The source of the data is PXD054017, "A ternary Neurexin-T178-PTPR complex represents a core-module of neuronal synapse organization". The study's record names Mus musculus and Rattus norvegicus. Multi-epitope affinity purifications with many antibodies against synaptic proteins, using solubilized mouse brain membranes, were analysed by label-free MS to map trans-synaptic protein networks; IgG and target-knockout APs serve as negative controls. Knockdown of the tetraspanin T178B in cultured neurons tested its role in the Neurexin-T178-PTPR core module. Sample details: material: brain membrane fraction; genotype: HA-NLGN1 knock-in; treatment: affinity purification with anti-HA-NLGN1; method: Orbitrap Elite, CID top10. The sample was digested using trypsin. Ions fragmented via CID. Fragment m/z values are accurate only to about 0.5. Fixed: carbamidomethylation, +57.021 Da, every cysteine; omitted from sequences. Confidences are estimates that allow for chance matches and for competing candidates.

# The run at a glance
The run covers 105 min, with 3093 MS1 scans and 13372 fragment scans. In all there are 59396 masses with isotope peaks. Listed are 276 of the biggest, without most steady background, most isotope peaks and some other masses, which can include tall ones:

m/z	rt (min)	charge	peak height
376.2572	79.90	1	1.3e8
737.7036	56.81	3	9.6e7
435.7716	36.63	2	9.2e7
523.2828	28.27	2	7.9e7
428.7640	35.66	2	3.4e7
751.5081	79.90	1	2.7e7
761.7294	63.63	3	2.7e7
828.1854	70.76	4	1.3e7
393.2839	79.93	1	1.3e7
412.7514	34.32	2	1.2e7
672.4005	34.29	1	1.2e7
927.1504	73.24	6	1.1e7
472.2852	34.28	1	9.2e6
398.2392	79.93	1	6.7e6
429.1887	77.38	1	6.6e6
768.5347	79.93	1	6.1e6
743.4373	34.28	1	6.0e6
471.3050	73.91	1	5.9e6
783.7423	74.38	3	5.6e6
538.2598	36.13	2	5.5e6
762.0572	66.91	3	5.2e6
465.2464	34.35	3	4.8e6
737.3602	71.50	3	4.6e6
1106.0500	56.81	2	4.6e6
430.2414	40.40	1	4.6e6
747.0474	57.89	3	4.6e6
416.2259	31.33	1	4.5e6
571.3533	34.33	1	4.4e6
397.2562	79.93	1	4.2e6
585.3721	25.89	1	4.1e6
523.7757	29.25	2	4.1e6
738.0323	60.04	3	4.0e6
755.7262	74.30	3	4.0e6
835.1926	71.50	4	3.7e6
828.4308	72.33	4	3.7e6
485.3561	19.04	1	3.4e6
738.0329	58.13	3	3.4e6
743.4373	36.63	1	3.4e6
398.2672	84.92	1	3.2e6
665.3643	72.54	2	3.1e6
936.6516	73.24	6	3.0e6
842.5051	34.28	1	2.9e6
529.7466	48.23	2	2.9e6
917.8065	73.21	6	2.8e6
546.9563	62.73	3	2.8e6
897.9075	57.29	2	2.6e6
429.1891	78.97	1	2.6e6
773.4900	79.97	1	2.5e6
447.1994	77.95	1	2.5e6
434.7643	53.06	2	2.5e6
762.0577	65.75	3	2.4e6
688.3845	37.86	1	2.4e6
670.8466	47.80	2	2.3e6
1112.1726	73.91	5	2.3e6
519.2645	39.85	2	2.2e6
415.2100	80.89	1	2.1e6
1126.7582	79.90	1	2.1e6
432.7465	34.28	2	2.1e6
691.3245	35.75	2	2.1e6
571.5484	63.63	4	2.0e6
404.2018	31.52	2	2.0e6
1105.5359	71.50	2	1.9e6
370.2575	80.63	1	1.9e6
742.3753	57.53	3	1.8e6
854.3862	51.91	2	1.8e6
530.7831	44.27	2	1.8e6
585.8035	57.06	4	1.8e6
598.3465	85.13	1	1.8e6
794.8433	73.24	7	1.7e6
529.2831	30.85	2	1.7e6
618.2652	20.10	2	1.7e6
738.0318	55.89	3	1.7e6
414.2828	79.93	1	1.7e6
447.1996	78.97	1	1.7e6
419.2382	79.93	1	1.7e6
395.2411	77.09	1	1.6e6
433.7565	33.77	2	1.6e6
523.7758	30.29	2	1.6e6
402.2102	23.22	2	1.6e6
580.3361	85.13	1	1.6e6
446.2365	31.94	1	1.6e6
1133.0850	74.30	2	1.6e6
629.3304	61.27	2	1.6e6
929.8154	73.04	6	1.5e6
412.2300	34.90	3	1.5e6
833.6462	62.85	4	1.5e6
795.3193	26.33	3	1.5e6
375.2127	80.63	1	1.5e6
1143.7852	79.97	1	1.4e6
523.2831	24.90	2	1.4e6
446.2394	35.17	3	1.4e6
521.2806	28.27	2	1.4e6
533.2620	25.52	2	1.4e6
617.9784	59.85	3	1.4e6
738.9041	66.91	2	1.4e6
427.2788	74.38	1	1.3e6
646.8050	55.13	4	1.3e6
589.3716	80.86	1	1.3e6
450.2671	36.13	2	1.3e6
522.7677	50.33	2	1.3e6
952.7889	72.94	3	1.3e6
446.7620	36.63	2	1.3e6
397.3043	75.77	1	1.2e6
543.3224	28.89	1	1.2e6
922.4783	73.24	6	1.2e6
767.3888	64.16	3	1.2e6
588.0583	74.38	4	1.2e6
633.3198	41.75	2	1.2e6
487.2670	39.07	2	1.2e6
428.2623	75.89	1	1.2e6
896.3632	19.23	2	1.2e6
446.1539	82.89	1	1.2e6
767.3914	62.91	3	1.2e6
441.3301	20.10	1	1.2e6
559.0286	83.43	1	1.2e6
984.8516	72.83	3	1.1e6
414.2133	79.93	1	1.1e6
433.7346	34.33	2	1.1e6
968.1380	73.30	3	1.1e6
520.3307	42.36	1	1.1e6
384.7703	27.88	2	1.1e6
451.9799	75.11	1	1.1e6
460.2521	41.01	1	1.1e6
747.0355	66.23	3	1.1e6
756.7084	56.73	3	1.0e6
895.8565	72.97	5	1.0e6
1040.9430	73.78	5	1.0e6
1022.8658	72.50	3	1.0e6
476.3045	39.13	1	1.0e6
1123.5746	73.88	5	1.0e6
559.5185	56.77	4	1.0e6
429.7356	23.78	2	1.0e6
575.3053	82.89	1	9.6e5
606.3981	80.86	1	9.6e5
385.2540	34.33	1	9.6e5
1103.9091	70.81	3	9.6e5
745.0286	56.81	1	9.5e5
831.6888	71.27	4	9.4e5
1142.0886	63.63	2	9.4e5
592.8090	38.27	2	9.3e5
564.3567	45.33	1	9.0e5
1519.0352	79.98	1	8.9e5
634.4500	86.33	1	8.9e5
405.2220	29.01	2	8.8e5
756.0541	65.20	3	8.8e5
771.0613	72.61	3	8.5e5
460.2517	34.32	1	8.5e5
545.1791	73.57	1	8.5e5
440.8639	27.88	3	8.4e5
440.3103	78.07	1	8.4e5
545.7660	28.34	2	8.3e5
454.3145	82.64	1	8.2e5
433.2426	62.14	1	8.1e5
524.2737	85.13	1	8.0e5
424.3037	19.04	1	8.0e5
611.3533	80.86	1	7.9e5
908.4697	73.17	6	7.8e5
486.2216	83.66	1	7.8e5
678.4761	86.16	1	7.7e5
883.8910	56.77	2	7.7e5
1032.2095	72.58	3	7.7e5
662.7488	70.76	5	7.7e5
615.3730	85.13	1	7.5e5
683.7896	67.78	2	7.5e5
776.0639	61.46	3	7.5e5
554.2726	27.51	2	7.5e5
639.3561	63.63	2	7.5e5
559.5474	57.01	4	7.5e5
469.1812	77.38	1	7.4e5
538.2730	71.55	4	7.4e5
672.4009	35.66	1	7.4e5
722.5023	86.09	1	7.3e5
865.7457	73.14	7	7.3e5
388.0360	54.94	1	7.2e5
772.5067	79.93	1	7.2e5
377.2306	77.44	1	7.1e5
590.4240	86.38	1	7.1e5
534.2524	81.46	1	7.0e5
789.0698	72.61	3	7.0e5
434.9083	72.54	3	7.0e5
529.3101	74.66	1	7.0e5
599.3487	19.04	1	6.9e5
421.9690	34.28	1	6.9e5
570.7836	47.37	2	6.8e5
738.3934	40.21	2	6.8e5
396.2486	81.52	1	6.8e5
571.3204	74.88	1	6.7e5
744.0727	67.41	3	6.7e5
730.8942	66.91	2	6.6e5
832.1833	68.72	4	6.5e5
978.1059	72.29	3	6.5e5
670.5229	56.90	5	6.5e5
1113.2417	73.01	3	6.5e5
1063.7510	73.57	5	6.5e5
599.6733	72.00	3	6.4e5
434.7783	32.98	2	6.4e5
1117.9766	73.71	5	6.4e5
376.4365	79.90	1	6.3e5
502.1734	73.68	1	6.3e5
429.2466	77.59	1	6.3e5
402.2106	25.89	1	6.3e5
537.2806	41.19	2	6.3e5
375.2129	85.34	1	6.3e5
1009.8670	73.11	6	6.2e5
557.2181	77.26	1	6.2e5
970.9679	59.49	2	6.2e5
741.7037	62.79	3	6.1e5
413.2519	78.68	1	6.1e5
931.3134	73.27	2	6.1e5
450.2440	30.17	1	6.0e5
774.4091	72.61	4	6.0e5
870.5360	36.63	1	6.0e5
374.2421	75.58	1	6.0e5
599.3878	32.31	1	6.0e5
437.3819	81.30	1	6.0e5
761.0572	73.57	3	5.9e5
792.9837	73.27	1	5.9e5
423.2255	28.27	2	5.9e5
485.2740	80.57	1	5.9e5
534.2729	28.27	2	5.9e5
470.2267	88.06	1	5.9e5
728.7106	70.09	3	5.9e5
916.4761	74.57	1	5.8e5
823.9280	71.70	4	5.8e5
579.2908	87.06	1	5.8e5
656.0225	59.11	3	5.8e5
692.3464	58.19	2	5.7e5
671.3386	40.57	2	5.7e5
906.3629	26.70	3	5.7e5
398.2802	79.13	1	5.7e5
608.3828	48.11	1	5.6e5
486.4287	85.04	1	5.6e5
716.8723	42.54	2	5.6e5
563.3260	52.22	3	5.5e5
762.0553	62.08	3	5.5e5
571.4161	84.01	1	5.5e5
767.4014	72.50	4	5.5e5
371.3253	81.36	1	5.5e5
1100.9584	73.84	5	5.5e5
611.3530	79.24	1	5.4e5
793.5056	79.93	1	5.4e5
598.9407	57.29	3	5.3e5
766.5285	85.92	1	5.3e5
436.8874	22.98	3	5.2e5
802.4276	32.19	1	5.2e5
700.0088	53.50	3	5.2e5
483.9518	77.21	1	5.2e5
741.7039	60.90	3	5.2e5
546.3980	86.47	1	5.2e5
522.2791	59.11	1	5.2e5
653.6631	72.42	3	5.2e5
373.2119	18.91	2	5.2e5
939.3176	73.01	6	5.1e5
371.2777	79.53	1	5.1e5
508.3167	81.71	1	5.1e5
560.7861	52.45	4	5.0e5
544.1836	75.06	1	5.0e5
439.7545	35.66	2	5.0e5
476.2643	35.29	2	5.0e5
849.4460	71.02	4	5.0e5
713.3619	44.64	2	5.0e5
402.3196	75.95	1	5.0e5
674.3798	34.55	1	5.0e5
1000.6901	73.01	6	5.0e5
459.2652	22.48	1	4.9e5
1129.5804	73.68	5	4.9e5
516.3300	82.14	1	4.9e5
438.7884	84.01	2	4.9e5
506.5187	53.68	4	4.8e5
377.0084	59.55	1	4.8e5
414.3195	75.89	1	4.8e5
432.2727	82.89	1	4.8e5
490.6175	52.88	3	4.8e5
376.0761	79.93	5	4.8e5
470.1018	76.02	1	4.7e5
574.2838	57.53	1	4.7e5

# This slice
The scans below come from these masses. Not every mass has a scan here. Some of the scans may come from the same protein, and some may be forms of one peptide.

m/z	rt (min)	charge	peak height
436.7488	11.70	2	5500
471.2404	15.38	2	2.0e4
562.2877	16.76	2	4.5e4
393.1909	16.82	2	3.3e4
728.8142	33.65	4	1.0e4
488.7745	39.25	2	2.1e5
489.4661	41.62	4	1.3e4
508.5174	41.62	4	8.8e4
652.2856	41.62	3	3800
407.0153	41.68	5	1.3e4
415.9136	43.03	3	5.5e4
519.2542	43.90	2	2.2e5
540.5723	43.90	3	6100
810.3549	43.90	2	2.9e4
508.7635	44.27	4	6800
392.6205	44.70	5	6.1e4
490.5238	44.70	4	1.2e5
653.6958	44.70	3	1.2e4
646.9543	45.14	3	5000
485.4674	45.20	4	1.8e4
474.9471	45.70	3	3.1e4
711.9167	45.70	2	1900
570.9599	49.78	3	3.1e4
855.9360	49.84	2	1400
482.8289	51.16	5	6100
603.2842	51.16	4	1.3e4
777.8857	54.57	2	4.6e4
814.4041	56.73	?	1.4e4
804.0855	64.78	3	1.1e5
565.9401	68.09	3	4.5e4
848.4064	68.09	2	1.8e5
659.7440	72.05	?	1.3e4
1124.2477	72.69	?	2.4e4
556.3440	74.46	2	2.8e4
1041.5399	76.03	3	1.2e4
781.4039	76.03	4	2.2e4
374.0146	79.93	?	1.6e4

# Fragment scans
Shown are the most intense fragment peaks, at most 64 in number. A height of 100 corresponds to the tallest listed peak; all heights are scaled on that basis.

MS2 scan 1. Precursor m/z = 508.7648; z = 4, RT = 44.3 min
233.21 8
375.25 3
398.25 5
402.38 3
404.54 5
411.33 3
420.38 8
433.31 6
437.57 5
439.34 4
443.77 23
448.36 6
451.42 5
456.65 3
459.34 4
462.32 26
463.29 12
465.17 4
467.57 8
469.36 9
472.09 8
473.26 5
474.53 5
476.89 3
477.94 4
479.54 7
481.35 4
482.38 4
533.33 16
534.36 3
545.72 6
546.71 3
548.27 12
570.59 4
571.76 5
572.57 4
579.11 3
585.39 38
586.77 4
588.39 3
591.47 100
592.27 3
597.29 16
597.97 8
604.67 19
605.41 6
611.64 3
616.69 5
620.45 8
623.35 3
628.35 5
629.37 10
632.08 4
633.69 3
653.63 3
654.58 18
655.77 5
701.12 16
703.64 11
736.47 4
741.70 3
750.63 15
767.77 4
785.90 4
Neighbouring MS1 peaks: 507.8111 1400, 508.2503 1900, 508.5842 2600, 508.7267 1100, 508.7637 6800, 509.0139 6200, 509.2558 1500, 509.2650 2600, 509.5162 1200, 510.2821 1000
Interpretation: FIHTKPN(deam)RFEEVAWTR
Confidence: 95%
Source protein: Neuroligin-1 (Nlgn1, Q99K10, Mus musculus)
Peaks accounted for: a2+ 233.21, b3+ 398.25, y3+ 462.32, y11+++ 469.36, y4+ 533.33, y4+ isotope 534.36, y14-H2O+++ 585.39, y14+++ 591.47, y9++ 597.29, y15+++ 629.37, y10++ 654.58, b11++ 701.12, y11++ 703.64, b12++ 750.63

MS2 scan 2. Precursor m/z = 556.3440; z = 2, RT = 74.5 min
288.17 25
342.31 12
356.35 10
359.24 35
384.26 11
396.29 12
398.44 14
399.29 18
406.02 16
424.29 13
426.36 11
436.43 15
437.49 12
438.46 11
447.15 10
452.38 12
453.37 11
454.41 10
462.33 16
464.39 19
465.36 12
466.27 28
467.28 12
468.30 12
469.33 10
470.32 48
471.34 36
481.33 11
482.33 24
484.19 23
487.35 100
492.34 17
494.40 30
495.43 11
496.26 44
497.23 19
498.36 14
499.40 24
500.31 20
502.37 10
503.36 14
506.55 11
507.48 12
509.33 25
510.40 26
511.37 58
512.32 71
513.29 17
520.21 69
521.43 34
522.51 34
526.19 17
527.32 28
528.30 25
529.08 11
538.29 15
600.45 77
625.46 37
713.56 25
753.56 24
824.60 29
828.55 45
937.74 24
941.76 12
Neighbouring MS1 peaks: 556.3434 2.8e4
Interpretation: GLLDLIQALR
Confidence: 99%
Source protein: Neuroligin-1 (Nlgn1, Q99K10, Mus musculus)
Peaks accounted for: y2+ 288.17, y3-NH3+ 342.31, y3+ 359.24, b4+ 399.29, y4-NH3+ 470.32, y4+ 487.35, b5-H2O+ 494.40, b5-H2O+ isotope 495.43, b5+ 512.32, b5+ isotope 513.29, y5+ 600.45, b6+ 625.46, y6+ 713.56, b7+ 753.56, b8+ 824.60, y7+ 828.55, y8+ 941.76

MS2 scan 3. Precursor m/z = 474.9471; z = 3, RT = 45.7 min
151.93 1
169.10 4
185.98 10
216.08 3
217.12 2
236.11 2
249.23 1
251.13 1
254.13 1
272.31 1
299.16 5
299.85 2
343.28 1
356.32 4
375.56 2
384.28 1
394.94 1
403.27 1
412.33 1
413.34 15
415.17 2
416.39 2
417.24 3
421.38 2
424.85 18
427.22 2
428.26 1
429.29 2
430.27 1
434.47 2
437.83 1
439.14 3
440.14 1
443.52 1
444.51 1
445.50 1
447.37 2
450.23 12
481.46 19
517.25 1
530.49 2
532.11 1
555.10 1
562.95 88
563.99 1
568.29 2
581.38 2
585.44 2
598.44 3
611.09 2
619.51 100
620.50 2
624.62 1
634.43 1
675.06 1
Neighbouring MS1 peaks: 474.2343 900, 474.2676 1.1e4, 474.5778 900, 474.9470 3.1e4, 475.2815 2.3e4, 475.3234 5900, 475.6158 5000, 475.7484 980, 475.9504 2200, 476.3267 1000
Interpretation: GQLYLHIGLRPR
Confidence: 99%
Source protein: Neuroligin 4-like (Nlgn4l, B0F2B4, Mus musculus)
Peaks accounted for: b2-NH3+ 169.10, b2+ 185.98, b3+ 299.16, y6++ 356.32, y9+++ 375.56, b7++ or y10+++ 413.34, y7++ 424.85, y8++ 481.46, y9++ 562.95, y5+ 598.44, y10++ 619.51

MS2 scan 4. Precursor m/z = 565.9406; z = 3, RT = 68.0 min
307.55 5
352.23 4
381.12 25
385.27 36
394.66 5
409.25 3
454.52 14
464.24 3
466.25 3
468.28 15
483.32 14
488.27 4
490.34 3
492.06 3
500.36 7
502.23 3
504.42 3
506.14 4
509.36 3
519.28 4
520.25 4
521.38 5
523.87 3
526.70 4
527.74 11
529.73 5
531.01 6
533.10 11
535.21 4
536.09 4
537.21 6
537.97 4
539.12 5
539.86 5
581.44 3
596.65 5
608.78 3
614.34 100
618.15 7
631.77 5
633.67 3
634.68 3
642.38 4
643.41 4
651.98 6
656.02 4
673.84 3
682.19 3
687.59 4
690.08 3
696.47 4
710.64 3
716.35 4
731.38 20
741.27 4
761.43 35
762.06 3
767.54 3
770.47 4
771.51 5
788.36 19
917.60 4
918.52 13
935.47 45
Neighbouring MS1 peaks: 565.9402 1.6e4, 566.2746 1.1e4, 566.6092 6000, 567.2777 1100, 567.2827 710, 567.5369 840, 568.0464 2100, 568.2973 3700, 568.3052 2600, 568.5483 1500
Interpretation: WTSENIGFFGGDPLR
Confidence: 99%
Source protein: Neuroligin-1 (Nlgn1, Q99K10, Mus musculus)
Peaks accounted for: y7++ 381.12, y3+ 385.27, y8++ 454.52, b8++ 468.28, y9++ or y4-NH3+ 483.32, y4+ 500.36, y10++ 539.86, y6+ 614.34, b6+ 731.38, y7+ or b14++ 761.43, b7+ 788.36, b8+ 935.47

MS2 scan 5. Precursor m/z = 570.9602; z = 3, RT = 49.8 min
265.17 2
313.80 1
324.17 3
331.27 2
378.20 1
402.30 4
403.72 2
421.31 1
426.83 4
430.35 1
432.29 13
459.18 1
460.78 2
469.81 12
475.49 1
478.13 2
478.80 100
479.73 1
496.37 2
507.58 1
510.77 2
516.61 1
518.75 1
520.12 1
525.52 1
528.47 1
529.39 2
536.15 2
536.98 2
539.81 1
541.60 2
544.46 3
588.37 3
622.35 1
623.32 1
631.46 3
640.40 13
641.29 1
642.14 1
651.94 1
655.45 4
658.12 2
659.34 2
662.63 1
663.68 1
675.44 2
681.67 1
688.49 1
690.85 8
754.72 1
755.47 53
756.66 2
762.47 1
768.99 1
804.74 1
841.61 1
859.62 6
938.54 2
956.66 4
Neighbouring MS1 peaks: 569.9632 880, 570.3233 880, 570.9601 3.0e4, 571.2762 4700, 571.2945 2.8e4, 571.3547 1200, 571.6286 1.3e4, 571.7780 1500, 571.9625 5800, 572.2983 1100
Interpretation: RFQPPEPPSSWAGVR
Confidence: 99%
Source protein: Neuroligin 4-like (Nlgn4l, B0F2B4, Mus musculus)
Peaks accounted for: y3+ 331.27, y4+ 402.30, b7++ 426.83, b3+ 432.29, y9-H2O++ 469.81, y9++ 478.80, y5+ 588.37, y12-H2O++ 631.46, y12++ 640.40, b11++ 655.45, b12++ 690.85, b6+ 755.47, b6+ isotope 756.66, y8+ 859.62, y9+ 956.66

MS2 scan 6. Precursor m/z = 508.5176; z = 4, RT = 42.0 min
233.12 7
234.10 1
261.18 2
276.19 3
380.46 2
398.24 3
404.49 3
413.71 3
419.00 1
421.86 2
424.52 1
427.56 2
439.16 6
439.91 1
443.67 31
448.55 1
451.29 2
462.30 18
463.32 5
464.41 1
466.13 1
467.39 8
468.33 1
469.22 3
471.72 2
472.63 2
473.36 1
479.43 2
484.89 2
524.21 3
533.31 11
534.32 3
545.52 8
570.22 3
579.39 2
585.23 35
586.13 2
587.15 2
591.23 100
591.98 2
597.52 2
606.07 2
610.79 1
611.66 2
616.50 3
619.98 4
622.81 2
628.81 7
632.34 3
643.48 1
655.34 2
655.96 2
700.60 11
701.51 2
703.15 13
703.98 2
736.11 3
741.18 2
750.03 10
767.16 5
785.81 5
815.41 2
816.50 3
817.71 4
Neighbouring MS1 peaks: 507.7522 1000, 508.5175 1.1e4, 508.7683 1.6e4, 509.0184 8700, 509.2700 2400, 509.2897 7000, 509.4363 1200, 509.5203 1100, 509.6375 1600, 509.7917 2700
Against scan 1, this peptide measures about 0.99 Da lighter. Recurring here: that scan's b3+, y3+, y4+, y11++ and y14+++.
Interpretation: FIHTKPNRFEEVAWTR
Confidence: 99%
Source protein: Neuroligin-1 (Nlgn1, Q99K10, Mus musculus)
Peaks accounted for: a2+ 233.12, b2+ 261.18, y2+ 276.19, b3+ 398.24, y3+ 462.30, y3+ isotope 463.32, y4+ 533.31, y4+ isotope 534.32, y14-H2O+++ 585.23, y14+++ 591.23, y5+ 632.34, b11++ 700.60, y11++ 703.15, b12++ 750.03, y12++ 767.16

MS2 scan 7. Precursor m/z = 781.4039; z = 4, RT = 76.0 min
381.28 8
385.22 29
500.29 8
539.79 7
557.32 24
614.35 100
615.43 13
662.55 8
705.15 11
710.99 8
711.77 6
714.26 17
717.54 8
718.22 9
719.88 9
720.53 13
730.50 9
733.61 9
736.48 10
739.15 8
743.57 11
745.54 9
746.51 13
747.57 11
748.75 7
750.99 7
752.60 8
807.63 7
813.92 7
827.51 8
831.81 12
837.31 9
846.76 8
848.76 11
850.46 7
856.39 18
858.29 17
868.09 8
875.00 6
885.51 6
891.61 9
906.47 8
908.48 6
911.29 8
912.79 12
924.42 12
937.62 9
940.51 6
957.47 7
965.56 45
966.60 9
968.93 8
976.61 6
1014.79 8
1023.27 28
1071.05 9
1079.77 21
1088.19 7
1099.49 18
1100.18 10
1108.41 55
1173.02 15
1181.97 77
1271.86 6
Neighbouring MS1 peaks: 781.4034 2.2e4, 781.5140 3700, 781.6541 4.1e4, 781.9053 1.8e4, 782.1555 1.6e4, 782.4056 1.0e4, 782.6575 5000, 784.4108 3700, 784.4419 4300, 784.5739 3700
Relative to scan 4, the neutral mass is about 1426.79 Da heavier. The peaks in common include that scan's y3+, y4+, y6+, y7++ and y10++. Moved by the same mass, divided by the ion's charge: that scan's b8++ to 1181.97 (b21++ here).
Interpretation: GNYGLLDLIQALRWTSENIGFFGGDPLR
Confidence: 99%
Source protein: Neuroligin-1 (Nlgn1, Q99K10, Mus musculus)
Peaks accounted for: y7++ 381.28, y3+ 385.22, y4+ 500.29, y10++ 539.79, y5+ 557.32, y6+ 614.35, y6+ isotope 615.43, y14-H2O++ 746.51, b14++ 807.63, y15++ 848.76, b15++ 858.29, y8+ 908.48, y24+++ 911.29, y9+ 965.56, y9+ isotope 966.60, b18++ 1023.27, b19++ 1079.77, b20++ 1108.41, b21++ 1181.97, b12+ 1271.86

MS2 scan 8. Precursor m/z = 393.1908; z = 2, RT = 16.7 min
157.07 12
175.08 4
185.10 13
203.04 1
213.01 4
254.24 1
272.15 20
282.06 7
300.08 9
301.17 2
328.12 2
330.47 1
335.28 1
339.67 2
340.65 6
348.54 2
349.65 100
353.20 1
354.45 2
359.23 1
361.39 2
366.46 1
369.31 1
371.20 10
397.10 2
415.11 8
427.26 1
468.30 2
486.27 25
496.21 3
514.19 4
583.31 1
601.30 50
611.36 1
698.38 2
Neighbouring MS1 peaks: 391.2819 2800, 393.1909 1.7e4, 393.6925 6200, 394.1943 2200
Interpretation: SPDDVPR
Confidence: 99%
Source protein: Neuroligin 4-like (Nlgn4l, B0F2B4, Mus musculus)
Peaks accounted for: a2+ or y1-H2O+ 157.07, y1+ 175.08, b2+ 185.10, y2+ or a3+ 272.15, b3-H2O+ 282.06, b3+ 300.08, y6-H2O++ 340.65, y6++ 349.65, y3+ 371.20, b4+ 415.11, y4-H2O+ 468.30, y4+ 486.27, b5-H2O+ 496.21, b5+ 514.19, y5+ 601.30, y6+ 698.38

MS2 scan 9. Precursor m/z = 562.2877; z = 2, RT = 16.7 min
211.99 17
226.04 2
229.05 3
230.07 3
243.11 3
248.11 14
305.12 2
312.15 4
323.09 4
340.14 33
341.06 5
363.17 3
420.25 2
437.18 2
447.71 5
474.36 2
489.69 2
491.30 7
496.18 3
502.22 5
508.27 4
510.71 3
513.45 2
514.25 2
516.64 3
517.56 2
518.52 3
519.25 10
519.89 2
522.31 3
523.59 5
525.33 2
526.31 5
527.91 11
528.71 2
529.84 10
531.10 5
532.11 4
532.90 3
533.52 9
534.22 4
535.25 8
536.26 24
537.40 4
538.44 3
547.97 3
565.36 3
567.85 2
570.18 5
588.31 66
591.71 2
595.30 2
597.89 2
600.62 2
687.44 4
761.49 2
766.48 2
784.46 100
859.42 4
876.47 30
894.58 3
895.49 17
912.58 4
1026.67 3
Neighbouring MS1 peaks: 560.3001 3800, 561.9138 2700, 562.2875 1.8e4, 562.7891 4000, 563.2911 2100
Interpretation: PNQPVPQDTK
Confidence: 99%
Source protein: Neuroligin-1 (Nlgn1, Q99K10, Mus musculus) (or a close relative)
Peaks accounted for: b2+ 211.99, y2+ 248.11, a3+ 312.15, b3-NH3+ 323.09, b3+ 340.14, y3+ 363.17, b4-NH3+ 420.25, y4+ 491.30, a5+ 508.27, b5-NH3+ 519.25, b5+ 536.26, b5+ isotope 537.40, y5+ 588.31, y6+ 687.44, b7+ 761.49, y7-H2O+ 766.48, y7+ 784.46, b8-NH3+ 859.42, b8+ 876.47, y8-H2O+ 894.58, y8-NH3+ 895.49, y8+ 912.58, y9+ 1026.67

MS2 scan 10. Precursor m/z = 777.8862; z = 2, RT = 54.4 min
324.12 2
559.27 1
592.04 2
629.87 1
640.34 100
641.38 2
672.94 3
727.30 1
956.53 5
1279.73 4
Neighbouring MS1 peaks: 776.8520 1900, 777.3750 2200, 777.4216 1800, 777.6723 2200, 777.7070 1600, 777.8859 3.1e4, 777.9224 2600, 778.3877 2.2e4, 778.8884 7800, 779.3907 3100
Interpretation: FQPPEPPSSWAGVR
Confidence: 60%
Lower-ranked matches: anything else 40%
Source protein: Neuroligin 4-like (Nlgn4l, B0F2B4, Mus musculus), if the peptide is right
Peaks accounted for: y12++ 640.34, y9+ 956.53, y12+ 1279.73

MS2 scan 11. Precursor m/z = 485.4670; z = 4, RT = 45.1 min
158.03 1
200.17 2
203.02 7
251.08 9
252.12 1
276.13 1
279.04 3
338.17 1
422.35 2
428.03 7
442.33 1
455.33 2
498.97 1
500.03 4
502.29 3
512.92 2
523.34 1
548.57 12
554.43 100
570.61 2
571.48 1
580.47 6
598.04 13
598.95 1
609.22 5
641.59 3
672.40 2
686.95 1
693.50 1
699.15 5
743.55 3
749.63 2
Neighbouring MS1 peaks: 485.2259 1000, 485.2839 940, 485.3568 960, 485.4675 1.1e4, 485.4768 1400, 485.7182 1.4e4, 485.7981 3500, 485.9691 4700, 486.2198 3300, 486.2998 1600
Interpretation: FMYTDWADRHNPETR
Confidence: 99%
Source protein: Neuroligin-1 (Nlgn1, Q99K10, Mus musculus)
Peaks accounted for: y3++ 203.02, a2+ 251.08, b2+ 279.04, y10+++ 428.03, y12+++ 500.03, y4+ 502.29, y8++ 512.92, y9++ 548.57, y13+++ 554.43, y14+++ 598.04, y10++ 641.59, y11++ 699.15

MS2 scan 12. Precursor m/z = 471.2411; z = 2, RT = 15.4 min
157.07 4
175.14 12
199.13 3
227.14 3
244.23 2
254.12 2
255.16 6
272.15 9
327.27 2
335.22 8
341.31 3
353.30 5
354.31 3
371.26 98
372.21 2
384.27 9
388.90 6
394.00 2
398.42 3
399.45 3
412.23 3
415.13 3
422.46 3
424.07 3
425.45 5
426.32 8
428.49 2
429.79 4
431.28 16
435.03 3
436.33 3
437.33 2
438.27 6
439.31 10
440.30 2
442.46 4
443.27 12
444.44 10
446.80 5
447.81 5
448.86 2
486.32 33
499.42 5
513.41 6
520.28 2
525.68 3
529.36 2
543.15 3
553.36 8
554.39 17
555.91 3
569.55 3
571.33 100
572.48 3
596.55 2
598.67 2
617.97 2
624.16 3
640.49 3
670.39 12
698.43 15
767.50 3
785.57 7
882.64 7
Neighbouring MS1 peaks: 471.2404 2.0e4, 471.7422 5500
Compared with scan 8, this peptide measures about 156.10 Da heavier. Recurring here: scan 8's y1+, y3+, y4+ and y6+. Moved by the same mass: that scan's b2+ to 341.31 (b3+ here), b4+ to 571.33 (b5+ here), b5+ to 670.39 (b6+ here).
Interpretation: RSPDDVPR
Confidence: 99%
Source protein: Neuroligin 4-like (Nlgn4l, B0F2B4, Mus musculus)
Peaks accounted for: y1+ 175.14, b2-NH3+ 227.14, b2+ 244.23, y2-NH3+ 255.16, y2+ 272.15, b3+ 341.31, y3-H2O+ 353.30, y3+ 371.26, y3+ isotope 372.21, b7++ or y7-H2O++ 384.27, b4-H2O+ 438.27, b4-NH3+ 439.31, b4-NH3+ isotope 440.30, y4+ 486.32, b5-H2O+ 553.36, b5-NH3+ 554.39, b5+ 571.33, b5+ isotope 572.48, b6+ 670.39, y6+ 698.43

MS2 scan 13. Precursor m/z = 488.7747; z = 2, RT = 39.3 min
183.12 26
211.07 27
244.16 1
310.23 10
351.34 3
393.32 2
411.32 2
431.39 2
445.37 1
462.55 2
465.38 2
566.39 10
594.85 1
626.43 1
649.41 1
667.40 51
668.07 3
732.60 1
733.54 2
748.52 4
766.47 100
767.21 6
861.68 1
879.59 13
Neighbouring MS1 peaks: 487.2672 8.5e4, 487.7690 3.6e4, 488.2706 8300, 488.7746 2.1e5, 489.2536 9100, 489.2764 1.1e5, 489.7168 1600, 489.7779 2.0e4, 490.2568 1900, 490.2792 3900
Interpretation: PLVTTNFGK
Confidence: 99%
Source protein: Neuroligin-1 (Nlgn1, Q99K10, Mus musculus)
Peaks accounted for: a2+ 183.12, b2+ 211.07, b3+ 310.23, y3+ 351.34, b4-H2O+ 393.32, b4+ 411.32, y8-H2O++ 431.39, y4+ 465.38, y5+ 566.39, b6+ 626.43, y6-H2O+ 649.41, y6+ 667.40, y7-H2O+ 748.52, y7+ 766.47, y8+ 879.59

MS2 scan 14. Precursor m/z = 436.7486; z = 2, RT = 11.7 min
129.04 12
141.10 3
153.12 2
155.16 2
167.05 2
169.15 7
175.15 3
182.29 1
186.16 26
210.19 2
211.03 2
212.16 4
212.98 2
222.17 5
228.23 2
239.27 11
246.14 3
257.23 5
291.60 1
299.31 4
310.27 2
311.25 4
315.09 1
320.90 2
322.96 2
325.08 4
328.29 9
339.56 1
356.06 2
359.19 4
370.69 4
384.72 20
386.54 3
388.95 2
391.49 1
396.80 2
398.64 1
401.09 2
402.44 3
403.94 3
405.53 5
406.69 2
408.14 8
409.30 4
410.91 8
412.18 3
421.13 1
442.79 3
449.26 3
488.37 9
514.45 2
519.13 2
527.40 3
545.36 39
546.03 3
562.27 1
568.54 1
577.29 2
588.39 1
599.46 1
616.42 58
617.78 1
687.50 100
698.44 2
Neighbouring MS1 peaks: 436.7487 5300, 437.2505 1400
Interpretation: GKAAGELAR
Confidence: 99%
Source protein: Neuroligin 4-like (Nlgn4l, B0F2B4, Mus musculus)
Peaks accounted for: b2-NH3+ 169.15, y1+ 175.15, b2+ 186.16, b3-H2O+ 239.27, y2+ 246.14, b3+ 257.23, b4-NH3+ 311.25, b4+ 328.29, y3+ 359.19, y8++ 408.14, y4+ 488.37, y5-H2O+ 527.40, y5+ 545.36, y6+ 616.42, y7+ 687.50, b8+ 698.44

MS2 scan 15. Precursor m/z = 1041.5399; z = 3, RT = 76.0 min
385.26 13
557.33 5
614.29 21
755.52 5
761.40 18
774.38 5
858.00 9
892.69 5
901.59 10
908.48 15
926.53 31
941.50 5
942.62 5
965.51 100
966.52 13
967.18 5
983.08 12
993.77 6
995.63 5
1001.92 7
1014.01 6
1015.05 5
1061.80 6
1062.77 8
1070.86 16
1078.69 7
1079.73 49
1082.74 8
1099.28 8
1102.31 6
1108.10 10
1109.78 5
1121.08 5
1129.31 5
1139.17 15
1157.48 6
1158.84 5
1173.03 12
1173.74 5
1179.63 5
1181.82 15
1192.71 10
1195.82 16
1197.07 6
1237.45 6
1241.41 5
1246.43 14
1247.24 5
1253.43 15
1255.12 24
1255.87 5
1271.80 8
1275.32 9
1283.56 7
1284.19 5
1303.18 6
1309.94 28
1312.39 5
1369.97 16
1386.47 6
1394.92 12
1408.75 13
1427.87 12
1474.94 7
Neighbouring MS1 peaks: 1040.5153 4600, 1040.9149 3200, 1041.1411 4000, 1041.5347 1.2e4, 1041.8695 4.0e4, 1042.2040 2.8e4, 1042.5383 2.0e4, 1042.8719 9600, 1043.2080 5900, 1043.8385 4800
Same neutral mass as scan 7, at another charge and at about the same time. Recurring here: scan 7's b19++, b20++, b21++, y3+, y5+, y6+, y8+ and y9+.
Interpretation: GNYGLLDLIQALRWTSENIGFFGGDPLR
Confidence: 99%
Source protein: Neuroligin-1 (Nlgn1, Q99K10, Mus musculus)
Peaks accounted for: y3+ 385.26, y5+ 557.33, y6+ 614.29, y14++ 755.52, y7+ 761.40, b15++ 858.00, b16++ 901.59, y8+ 908.48, y16++ 926.53, b9-H2O+ 941.50, y9+ 965.51, y9+ isotope 966.52, y17++ 983.08, b18-H2O++ 1014.01, b19-H2O++ 1070.86, y10+ 1078.69, b19++ 1079.73, y19++ 1082.74, b20-H2O++ 1099.28, b20++ 1108.10, y20++ 1139.17, b21++ 1181.82, y11+ 1192.71, y21++ 1195.82, b22-H2O++ 1246.43, y22++ 1253.43, b22++ 1255.12, b12+ 1271.80, b24-H2O++ 1303.18, y23++ 1309.94, b24++ 1312.39, b25++ 1369.97, y25++ 1394.92, y13+ 1408.75, b13+ 1427.87, b27++ 1474.94

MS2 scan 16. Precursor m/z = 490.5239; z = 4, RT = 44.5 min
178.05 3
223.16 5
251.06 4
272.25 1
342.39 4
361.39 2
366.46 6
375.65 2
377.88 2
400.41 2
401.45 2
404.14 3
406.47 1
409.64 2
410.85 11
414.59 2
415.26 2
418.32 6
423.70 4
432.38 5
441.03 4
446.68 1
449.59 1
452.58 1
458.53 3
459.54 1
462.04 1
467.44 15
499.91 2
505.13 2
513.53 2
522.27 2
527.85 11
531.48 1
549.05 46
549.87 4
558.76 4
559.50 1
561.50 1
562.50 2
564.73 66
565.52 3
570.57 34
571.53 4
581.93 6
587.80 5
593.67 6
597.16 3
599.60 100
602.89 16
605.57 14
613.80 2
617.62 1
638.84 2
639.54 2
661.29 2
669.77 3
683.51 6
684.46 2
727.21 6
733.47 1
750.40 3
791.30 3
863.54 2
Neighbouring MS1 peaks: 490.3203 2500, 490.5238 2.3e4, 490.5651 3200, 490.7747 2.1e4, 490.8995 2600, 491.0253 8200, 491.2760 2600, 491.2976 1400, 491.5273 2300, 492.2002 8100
Interpretation: YSQKDQLYLHIGLKPR
Confidence: 99%
Source protein: Neuroligin-1 (Nlgn1, Q99K10, Mus musculus)
Peaks accounted for: a2+ 223.16, b2+ 251.06, y6++ 342.39, y3+ 400.41, y7++ 410.85, b7++ 432.38, y8++ 467.44, y13+++ 527.85, y9++ 549.05, b9++ or y5+ 570.57, y15+++ 599.60, y10++ 605.57, y6+ 683.51, y6+ isotope 684.46, y12++ 727.21, b6+ 750.40, y13++ 791.30

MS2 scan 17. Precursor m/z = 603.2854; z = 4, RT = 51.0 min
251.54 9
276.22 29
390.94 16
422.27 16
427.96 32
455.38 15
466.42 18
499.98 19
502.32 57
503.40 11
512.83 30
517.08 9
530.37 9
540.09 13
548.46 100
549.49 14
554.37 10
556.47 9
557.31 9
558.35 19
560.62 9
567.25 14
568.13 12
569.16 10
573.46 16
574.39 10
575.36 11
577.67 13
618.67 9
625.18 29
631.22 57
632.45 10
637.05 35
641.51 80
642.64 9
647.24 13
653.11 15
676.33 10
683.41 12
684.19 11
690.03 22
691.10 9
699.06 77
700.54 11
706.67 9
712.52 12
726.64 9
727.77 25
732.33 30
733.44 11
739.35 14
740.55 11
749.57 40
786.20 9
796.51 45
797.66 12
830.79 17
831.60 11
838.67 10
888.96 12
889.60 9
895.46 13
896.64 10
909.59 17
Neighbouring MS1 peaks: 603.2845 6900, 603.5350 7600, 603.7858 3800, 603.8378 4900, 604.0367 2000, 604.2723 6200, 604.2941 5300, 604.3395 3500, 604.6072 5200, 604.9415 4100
Relative to scan 11, this peptide measures about 471.27 Da heavier. The peaks in common include that scan's y4+, y8++, y9++, y10++, y10+++ and y11++.
Interpretation: ETIKFMYTDWADRHNPETR
Confidence: 99%
Source protein: Neuroligin-1 (Nlgn1, Q99K10, Mus musculus)
Peaks accounted for: y2+ 276.22, y10+++ 427.96, b4-NH3+ or y7++ 455.38, y4+ 502.32, y4+ isotope 503.40, y8++ 512.83, y9++ 548.46, b15+++ 637.05, y10++ 641.51, y11++ 699.06, b6-H2O+ 732.33, b6-H2O+ isotope 733.44, y12++ 749.57, b7-H2O+ 895.46, y7+ 909.59

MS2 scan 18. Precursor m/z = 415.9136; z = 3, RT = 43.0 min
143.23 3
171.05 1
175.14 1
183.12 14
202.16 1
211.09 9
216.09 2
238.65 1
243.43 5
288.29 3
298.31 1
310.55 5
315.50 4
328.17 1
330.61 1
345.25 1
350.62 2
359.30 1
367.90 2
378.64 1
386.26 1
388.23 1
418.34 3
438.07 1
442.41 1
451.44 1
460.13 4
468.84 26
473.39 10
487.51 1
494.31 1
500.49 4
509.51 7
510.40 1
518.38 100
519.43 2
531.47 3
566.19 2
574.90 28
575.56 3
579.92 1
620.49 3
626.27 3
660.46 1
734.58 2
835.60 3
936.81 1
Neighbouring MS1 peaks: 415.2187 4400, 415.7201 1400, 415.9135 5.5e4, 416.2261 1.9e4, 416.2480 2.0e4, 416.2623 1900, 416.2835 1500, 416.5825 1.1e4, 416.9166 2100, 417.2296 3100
Compared with scan 13, this peptide measures about 269.18 Da heavier. Shared peaks include scan 13's b2+ and b6+. Moved by the same mass: scan 13's y3+ to 620.49 (y5+ here), y5+ to 835.60 (y7+ here).
Interpretation: PLVTTNFGKIR
Confidence: 98%
Source protein: Neuroligin-1 (Nlgn1, Q99K10, Mus musculus)
Peaks accounted for: a2+ 183.12, b2+ 211.09, y2+ 288.29, y7++ 418.34, y8++ 468.84, y4+ 473.39, y9-H2O++ 509.51, y9++ 518.38, y10++ 574.90, y5+ 620.49, b6+ 626.27, y7+ 835.60

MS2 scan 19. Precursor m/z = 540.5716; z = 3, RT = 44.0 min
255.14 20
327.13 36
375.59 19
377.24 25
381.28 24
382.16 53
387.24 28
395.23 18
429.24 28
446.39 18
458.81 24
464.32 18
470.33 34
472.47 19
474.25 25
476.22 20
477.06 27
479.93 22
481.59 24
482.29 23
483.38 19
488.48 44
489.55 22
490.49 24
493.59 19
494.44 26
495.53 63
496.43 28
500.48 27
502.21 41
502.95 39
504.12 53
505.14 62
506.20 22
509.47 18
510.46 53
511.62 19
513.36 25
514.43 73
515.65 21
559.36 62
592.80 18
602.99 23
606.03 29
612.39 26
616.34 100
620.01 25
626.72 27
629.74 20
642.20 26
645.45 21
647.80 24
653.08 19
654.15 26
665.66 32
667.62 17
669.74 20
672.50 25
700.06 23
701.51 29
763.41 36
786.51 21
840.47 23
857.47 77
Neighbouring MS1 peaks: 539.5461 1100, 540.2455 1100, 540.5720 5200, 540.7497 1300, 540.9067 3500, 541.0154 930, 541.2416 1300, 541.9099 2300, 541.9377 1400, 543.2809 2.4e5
Interpretation: WVEENAGAFGGDPDR
Confidence: 99%
Source protein: Neuroligin 4-like (Nlgn4l, B0F2B4, Mus musculus)
Peaks accounted for: y7++ 382.16, y3+ 387.24, b8++ 429.24, y9++ 446.39, y4+ 502.21, b9++ 502.95, y5+ 559.36, y6+ 616.34, b13++ 665.66, y7+ 763.41, b8+ 857.47

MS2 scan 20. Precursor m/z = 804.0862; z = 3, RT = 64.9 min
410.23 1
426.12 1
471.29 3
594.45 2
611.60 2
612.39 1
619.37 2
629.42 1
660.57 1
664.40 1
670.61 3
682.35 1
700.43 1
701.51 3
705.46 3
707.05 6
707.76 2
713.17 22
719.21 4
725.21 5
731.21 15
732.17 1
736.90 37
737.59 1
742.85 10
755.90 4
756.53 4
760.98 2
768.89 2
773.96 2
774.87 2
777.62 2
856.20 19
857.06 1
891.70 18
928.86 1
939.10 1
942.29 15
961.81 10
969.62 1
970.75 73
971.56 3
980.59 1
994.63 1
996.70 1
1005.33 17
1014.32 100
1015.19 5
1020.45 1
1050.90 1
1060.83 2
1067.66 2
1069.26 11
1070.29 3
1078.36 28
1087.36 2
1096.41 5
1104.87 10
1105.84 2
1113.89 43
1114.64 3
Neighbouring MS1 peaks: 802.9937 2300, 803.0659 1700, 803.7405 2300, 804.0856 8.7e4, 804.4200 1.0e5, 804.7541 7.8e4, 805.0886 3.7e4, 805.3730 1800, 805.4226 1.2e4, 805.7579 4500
Interpretation: AIAQSGTALSSWAVSFQPAKYAR
Confidence: 99%
Source protein: Neuroligin-1 (Nlgn1, Q99K10, Mus musculus)
Peaks accounted for: b5+ 471.29, y6+ 705.46, b15-H2O++ 707.05, y20+++ 719.21, y21-H2O+++ 736.90, y21+++ 742.85, y13++ 755.90, y15++ 856.20, y16++ 891.70, y17++ 942.29, y18-H2O++ or y18-NH3++ 961.81, y18++ 970.75, y19-H2O++ or y19-NH3++ 1005.33, y19++ 1014.32, y9+ 1067.66, y20-H2O++ 1069.26, y20++ 1078.36, y21-H2O++ or y21-NH3++ 1104.87, y21++ 1113.89

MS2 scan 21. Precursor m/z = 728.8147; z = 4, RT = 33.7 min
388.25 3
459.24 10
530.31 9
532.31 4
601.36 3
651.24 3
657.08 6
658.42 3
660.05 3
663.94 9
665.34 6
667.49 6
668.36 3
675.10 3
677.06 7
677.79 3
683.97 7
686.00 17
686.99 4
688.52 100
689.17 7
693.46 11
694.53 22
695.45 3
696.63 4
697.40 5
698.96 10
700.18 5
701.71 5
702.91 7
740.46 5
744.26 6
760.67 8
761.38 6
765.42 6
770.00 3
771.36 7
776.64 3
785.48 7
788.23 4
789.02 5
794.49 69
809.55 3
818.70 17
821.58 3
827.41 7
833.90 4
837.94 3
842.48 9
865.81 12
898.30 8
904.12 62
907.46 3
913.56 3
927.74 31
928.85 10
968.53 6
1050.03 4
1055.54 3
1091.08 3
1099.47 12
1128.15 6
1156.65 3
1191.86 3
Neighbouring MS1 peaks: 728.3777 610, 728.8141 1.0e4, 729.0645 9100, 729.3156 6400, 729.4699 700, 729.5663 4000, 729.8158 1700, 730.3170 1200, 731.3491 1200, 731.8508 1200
Interpretation: MADDVTGNDHGDDQDSRDPGVGGAAAAAAR
Confidence: 99%
Source protein: Neuroligin 4-like (Nlgn4l, B0F2B4, Mus musculus)
Peaks accounted for: y4+ 388.25, y5+ 459.24, y6+ 530.31, b5+ 532.31, y7+ 601.36, y8+ 658.42, y15++ 663.94, b25+++ 818.70, b26+++ 842.48, y27+++ 865.81, y28+++ 904.12, y29+++ 927.74, y12+ 968.53, b20++ 1050.03, b21++ 1099.47, b23++ 1156.65

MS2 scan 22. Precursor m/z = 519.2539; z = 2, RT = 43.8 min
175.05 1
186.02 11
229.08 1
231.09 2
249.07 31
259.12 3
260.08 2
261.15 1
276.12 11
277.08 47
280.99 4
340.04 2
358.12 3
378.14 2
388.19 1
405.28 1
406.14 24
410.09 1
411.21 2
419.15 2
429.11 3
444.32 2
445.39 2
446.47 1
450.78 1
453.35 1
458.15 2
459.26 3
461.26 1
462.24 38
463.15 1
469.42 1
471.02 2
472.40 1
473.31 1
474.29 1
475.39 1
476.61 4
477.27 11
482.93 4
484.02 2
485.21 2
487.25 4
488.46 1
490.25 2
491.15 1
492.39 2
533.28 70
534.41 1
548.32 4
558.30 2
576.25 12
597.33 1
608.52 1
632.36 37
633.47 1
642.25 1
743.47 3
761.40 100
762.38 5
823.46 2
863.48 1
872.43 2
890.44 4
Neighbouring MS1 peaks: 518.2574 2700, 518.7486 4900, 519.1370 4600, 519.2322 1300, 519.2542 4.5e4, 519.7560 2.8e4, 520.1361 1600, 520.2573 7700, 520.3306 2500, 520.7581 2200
Relative to scan 6, this peptide measures about 993.55 Da lighter. Shared peaks include that scan's y2+, y3+, y4+ and y5+.
Interpretation: FEEVAWTR
Confidence: 99%
Source protein: Neuroligin-1 (Nlgn1, Q99K10, Mus musculus)
Peaks accounted for: a2+ 249.07, y2+ 276.12, b2+ 277.08, b3+ 406.14, y3+ 462.24, y3+ isotope 463.15, a4+ 477.27, b4-H2O+ 487.25, y4+ 533.28, y4+ isotope 534.41, a5+ 548.32, b5+ 576.25, y5+ 632.36, y5+ isotope 633.47, y6-H2O+ 743.47, y6+ 761.40, b6+ 762.38, y7+ 890.44

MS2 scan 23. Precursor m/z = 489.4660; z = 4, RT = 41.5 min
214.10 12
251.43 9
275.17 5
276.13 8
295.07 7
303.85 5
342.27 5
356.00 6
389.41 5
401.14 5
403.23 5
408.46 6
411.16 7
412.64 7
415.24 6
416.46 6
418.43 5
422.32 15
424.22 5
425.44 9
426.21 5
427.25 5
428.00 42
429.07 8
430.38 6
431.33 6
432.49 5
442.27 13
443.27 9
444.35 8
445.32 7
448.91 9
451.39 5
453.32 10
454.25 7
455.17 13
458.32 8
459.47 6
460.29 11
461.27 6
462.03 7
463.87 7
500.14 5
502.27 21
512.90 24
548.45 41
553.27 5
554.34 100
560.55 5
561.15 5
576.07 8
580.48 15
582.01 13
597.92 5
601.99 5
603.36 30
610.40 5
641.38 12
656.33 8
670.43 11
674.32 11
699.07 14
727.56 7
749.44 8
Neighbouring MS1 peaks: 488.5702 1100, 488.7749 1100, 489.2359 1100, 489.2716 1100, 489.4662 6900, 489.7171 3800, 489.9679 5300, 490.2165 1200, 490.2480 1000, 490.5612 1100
Compared with scan 11, the neutral mass is about 16.00 Da heavier. Recurring here: that scan's y4+, y8++, y9++, y10++, y10+++, y11++ and y13+++. Moved by the same mass, divided by the ion's charge: scan 11's b2+ to 295.07, y14+++ to 603.36.
Interpretation: FM(ox)YTDWADRHNPETR
Confidence: 99%
Source protein: Neuroligin-1 (Nlgn1, Q99K10, Mus musculus)
Peaks accounted for: y2+ 276.13, b2+ 295.07, y10+++ 428.00, y7++ 455.17, b3+ 458.32, y4+ 502.27, y8++ 512.90, y9++ 548.45, y13+++ 554.34, y14+++ 603.36, y10++ 641.38, b5-H2O+ 656.33, b10++ 670.43, b5+ 674.32, y11++ 699.07, y12++ 749.44

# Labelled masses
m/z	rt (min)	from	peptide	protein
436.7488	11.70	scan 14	GKAAGELAR	Nlgn4l
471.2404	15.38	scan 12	RSPDDVPR	Nlgn4l
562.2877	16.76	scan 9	PNQPVPQDTK	Nlgn1 (or a close relative)
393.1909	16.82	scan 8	SPDDVPR	Nlgn4l
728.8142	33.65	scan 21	MADDVTGNDHGDDQDSRDPGVGGAAAAAAR	Nlgn4l
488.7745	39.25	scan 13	PLVTTNFGK	Nlgn1
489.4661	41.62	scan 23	FM(ox)YTDWADRHNPETR	Nlgn1
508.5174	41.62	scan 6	FIHTKPNRFEEVAWTR	Nlgn1
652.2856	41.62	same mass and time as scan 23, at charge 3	FM(ox)YTDWADRHNPETR	Nlgn1
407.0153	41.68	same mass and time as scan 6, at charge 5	FIHTKPNRFEEVAWTR	Nlgn1
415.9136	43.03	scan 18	PLVTTNFGKIR	Nlgn1
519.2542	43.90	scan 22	FEEVAWTR	Nlgn1
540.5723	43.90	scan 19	WVEENAGAFGGDPDR	Nlgn4l
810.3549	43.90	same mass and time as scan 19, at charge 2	WVEENAGAFGGDPDR	Nlgn4l
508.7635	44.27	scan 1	FIHTKPN(deam)RFEEVAWTR	Nlgn1
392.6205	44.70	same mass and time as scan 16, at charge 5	YSQKDQLYLHIGLKPR	Nlgn1
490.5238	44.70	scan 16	YSQKDQLYLHIGLKPR	Nlgn1
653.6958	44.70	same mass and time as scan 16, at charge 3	YSQKDQLYLHIGLKPR	Nlgn1
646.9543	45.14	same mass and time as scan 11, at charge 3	FMYTDWADRHNPETR	Nlgn1
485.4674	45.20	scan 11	FMYTDWADRHNPETR	Nlgn1
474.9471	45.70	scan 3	GQLYLHIGLRPR	Nlgn4l
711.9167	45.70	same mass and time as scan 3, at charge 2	GQLYLHIGLRPR	Nlgn4l
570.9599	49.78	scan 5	RFQPPEPPSSWAGVR	Nlgn4l
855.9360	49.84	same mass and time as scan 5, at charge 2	RFQPPEPPSSWAGVR	Nlgn4l
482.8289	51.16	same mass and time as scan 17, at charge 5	ETIKFMYTDWADRHNPETR	Nlgn1
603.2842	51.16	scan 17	ETIKFMYTDWADRHNPETR	Nlgn1
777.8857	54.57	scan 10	FQPPEPPSSWAGVR (uncertain)	Nlgn4l, if the peptide is right
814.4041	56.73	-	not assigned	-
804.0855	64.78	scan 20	AIAQSGTALSSWAVSFQPAKYAR	Nlgn1
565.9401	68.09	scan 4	WTSENIGFFGGDPLR	Nlgn1
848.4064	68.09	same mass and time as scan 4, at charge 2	WTSENIGFFGGDPLR	Nlgn1
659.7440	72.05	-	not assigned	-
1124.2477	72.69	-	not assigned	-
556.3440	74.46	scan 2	GLLDLIQALR	Nlgn1
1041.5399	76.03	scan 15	GNYGLLDLIQALRWTSENIGFFGGDPLR	Nlgn1
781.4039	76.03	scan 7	GNYGLLDLIQALRWTSENIGFFGGDPLR	Nlgn1
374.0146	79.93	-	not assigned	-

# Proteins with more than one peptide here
- Scans 1, 2, 4, 6, 7, 9, 11, 13, 15, 16, 17, 18, 20, 22 and 23: 12 peptides of Neuroligin-1 (Nlgn1, Q99K10, Mus musculus). These scans cover residues 53-63, 247-274, 312-334, 454-472 and 572-613 of its 843 residues. 1 of the peptides could also come from a close relative.
- Scans 3, 5, 8, 12, 14, 19 and 21: 7 peptides of Neuroligin 4-like (Nlgn4l, B0F2B4, Mus musculus). These scans cover residues 70-84, 145-174, 242-256, 341-349, 639-650 and 879-886 of its 945 residues. Scan 10 may belong here too.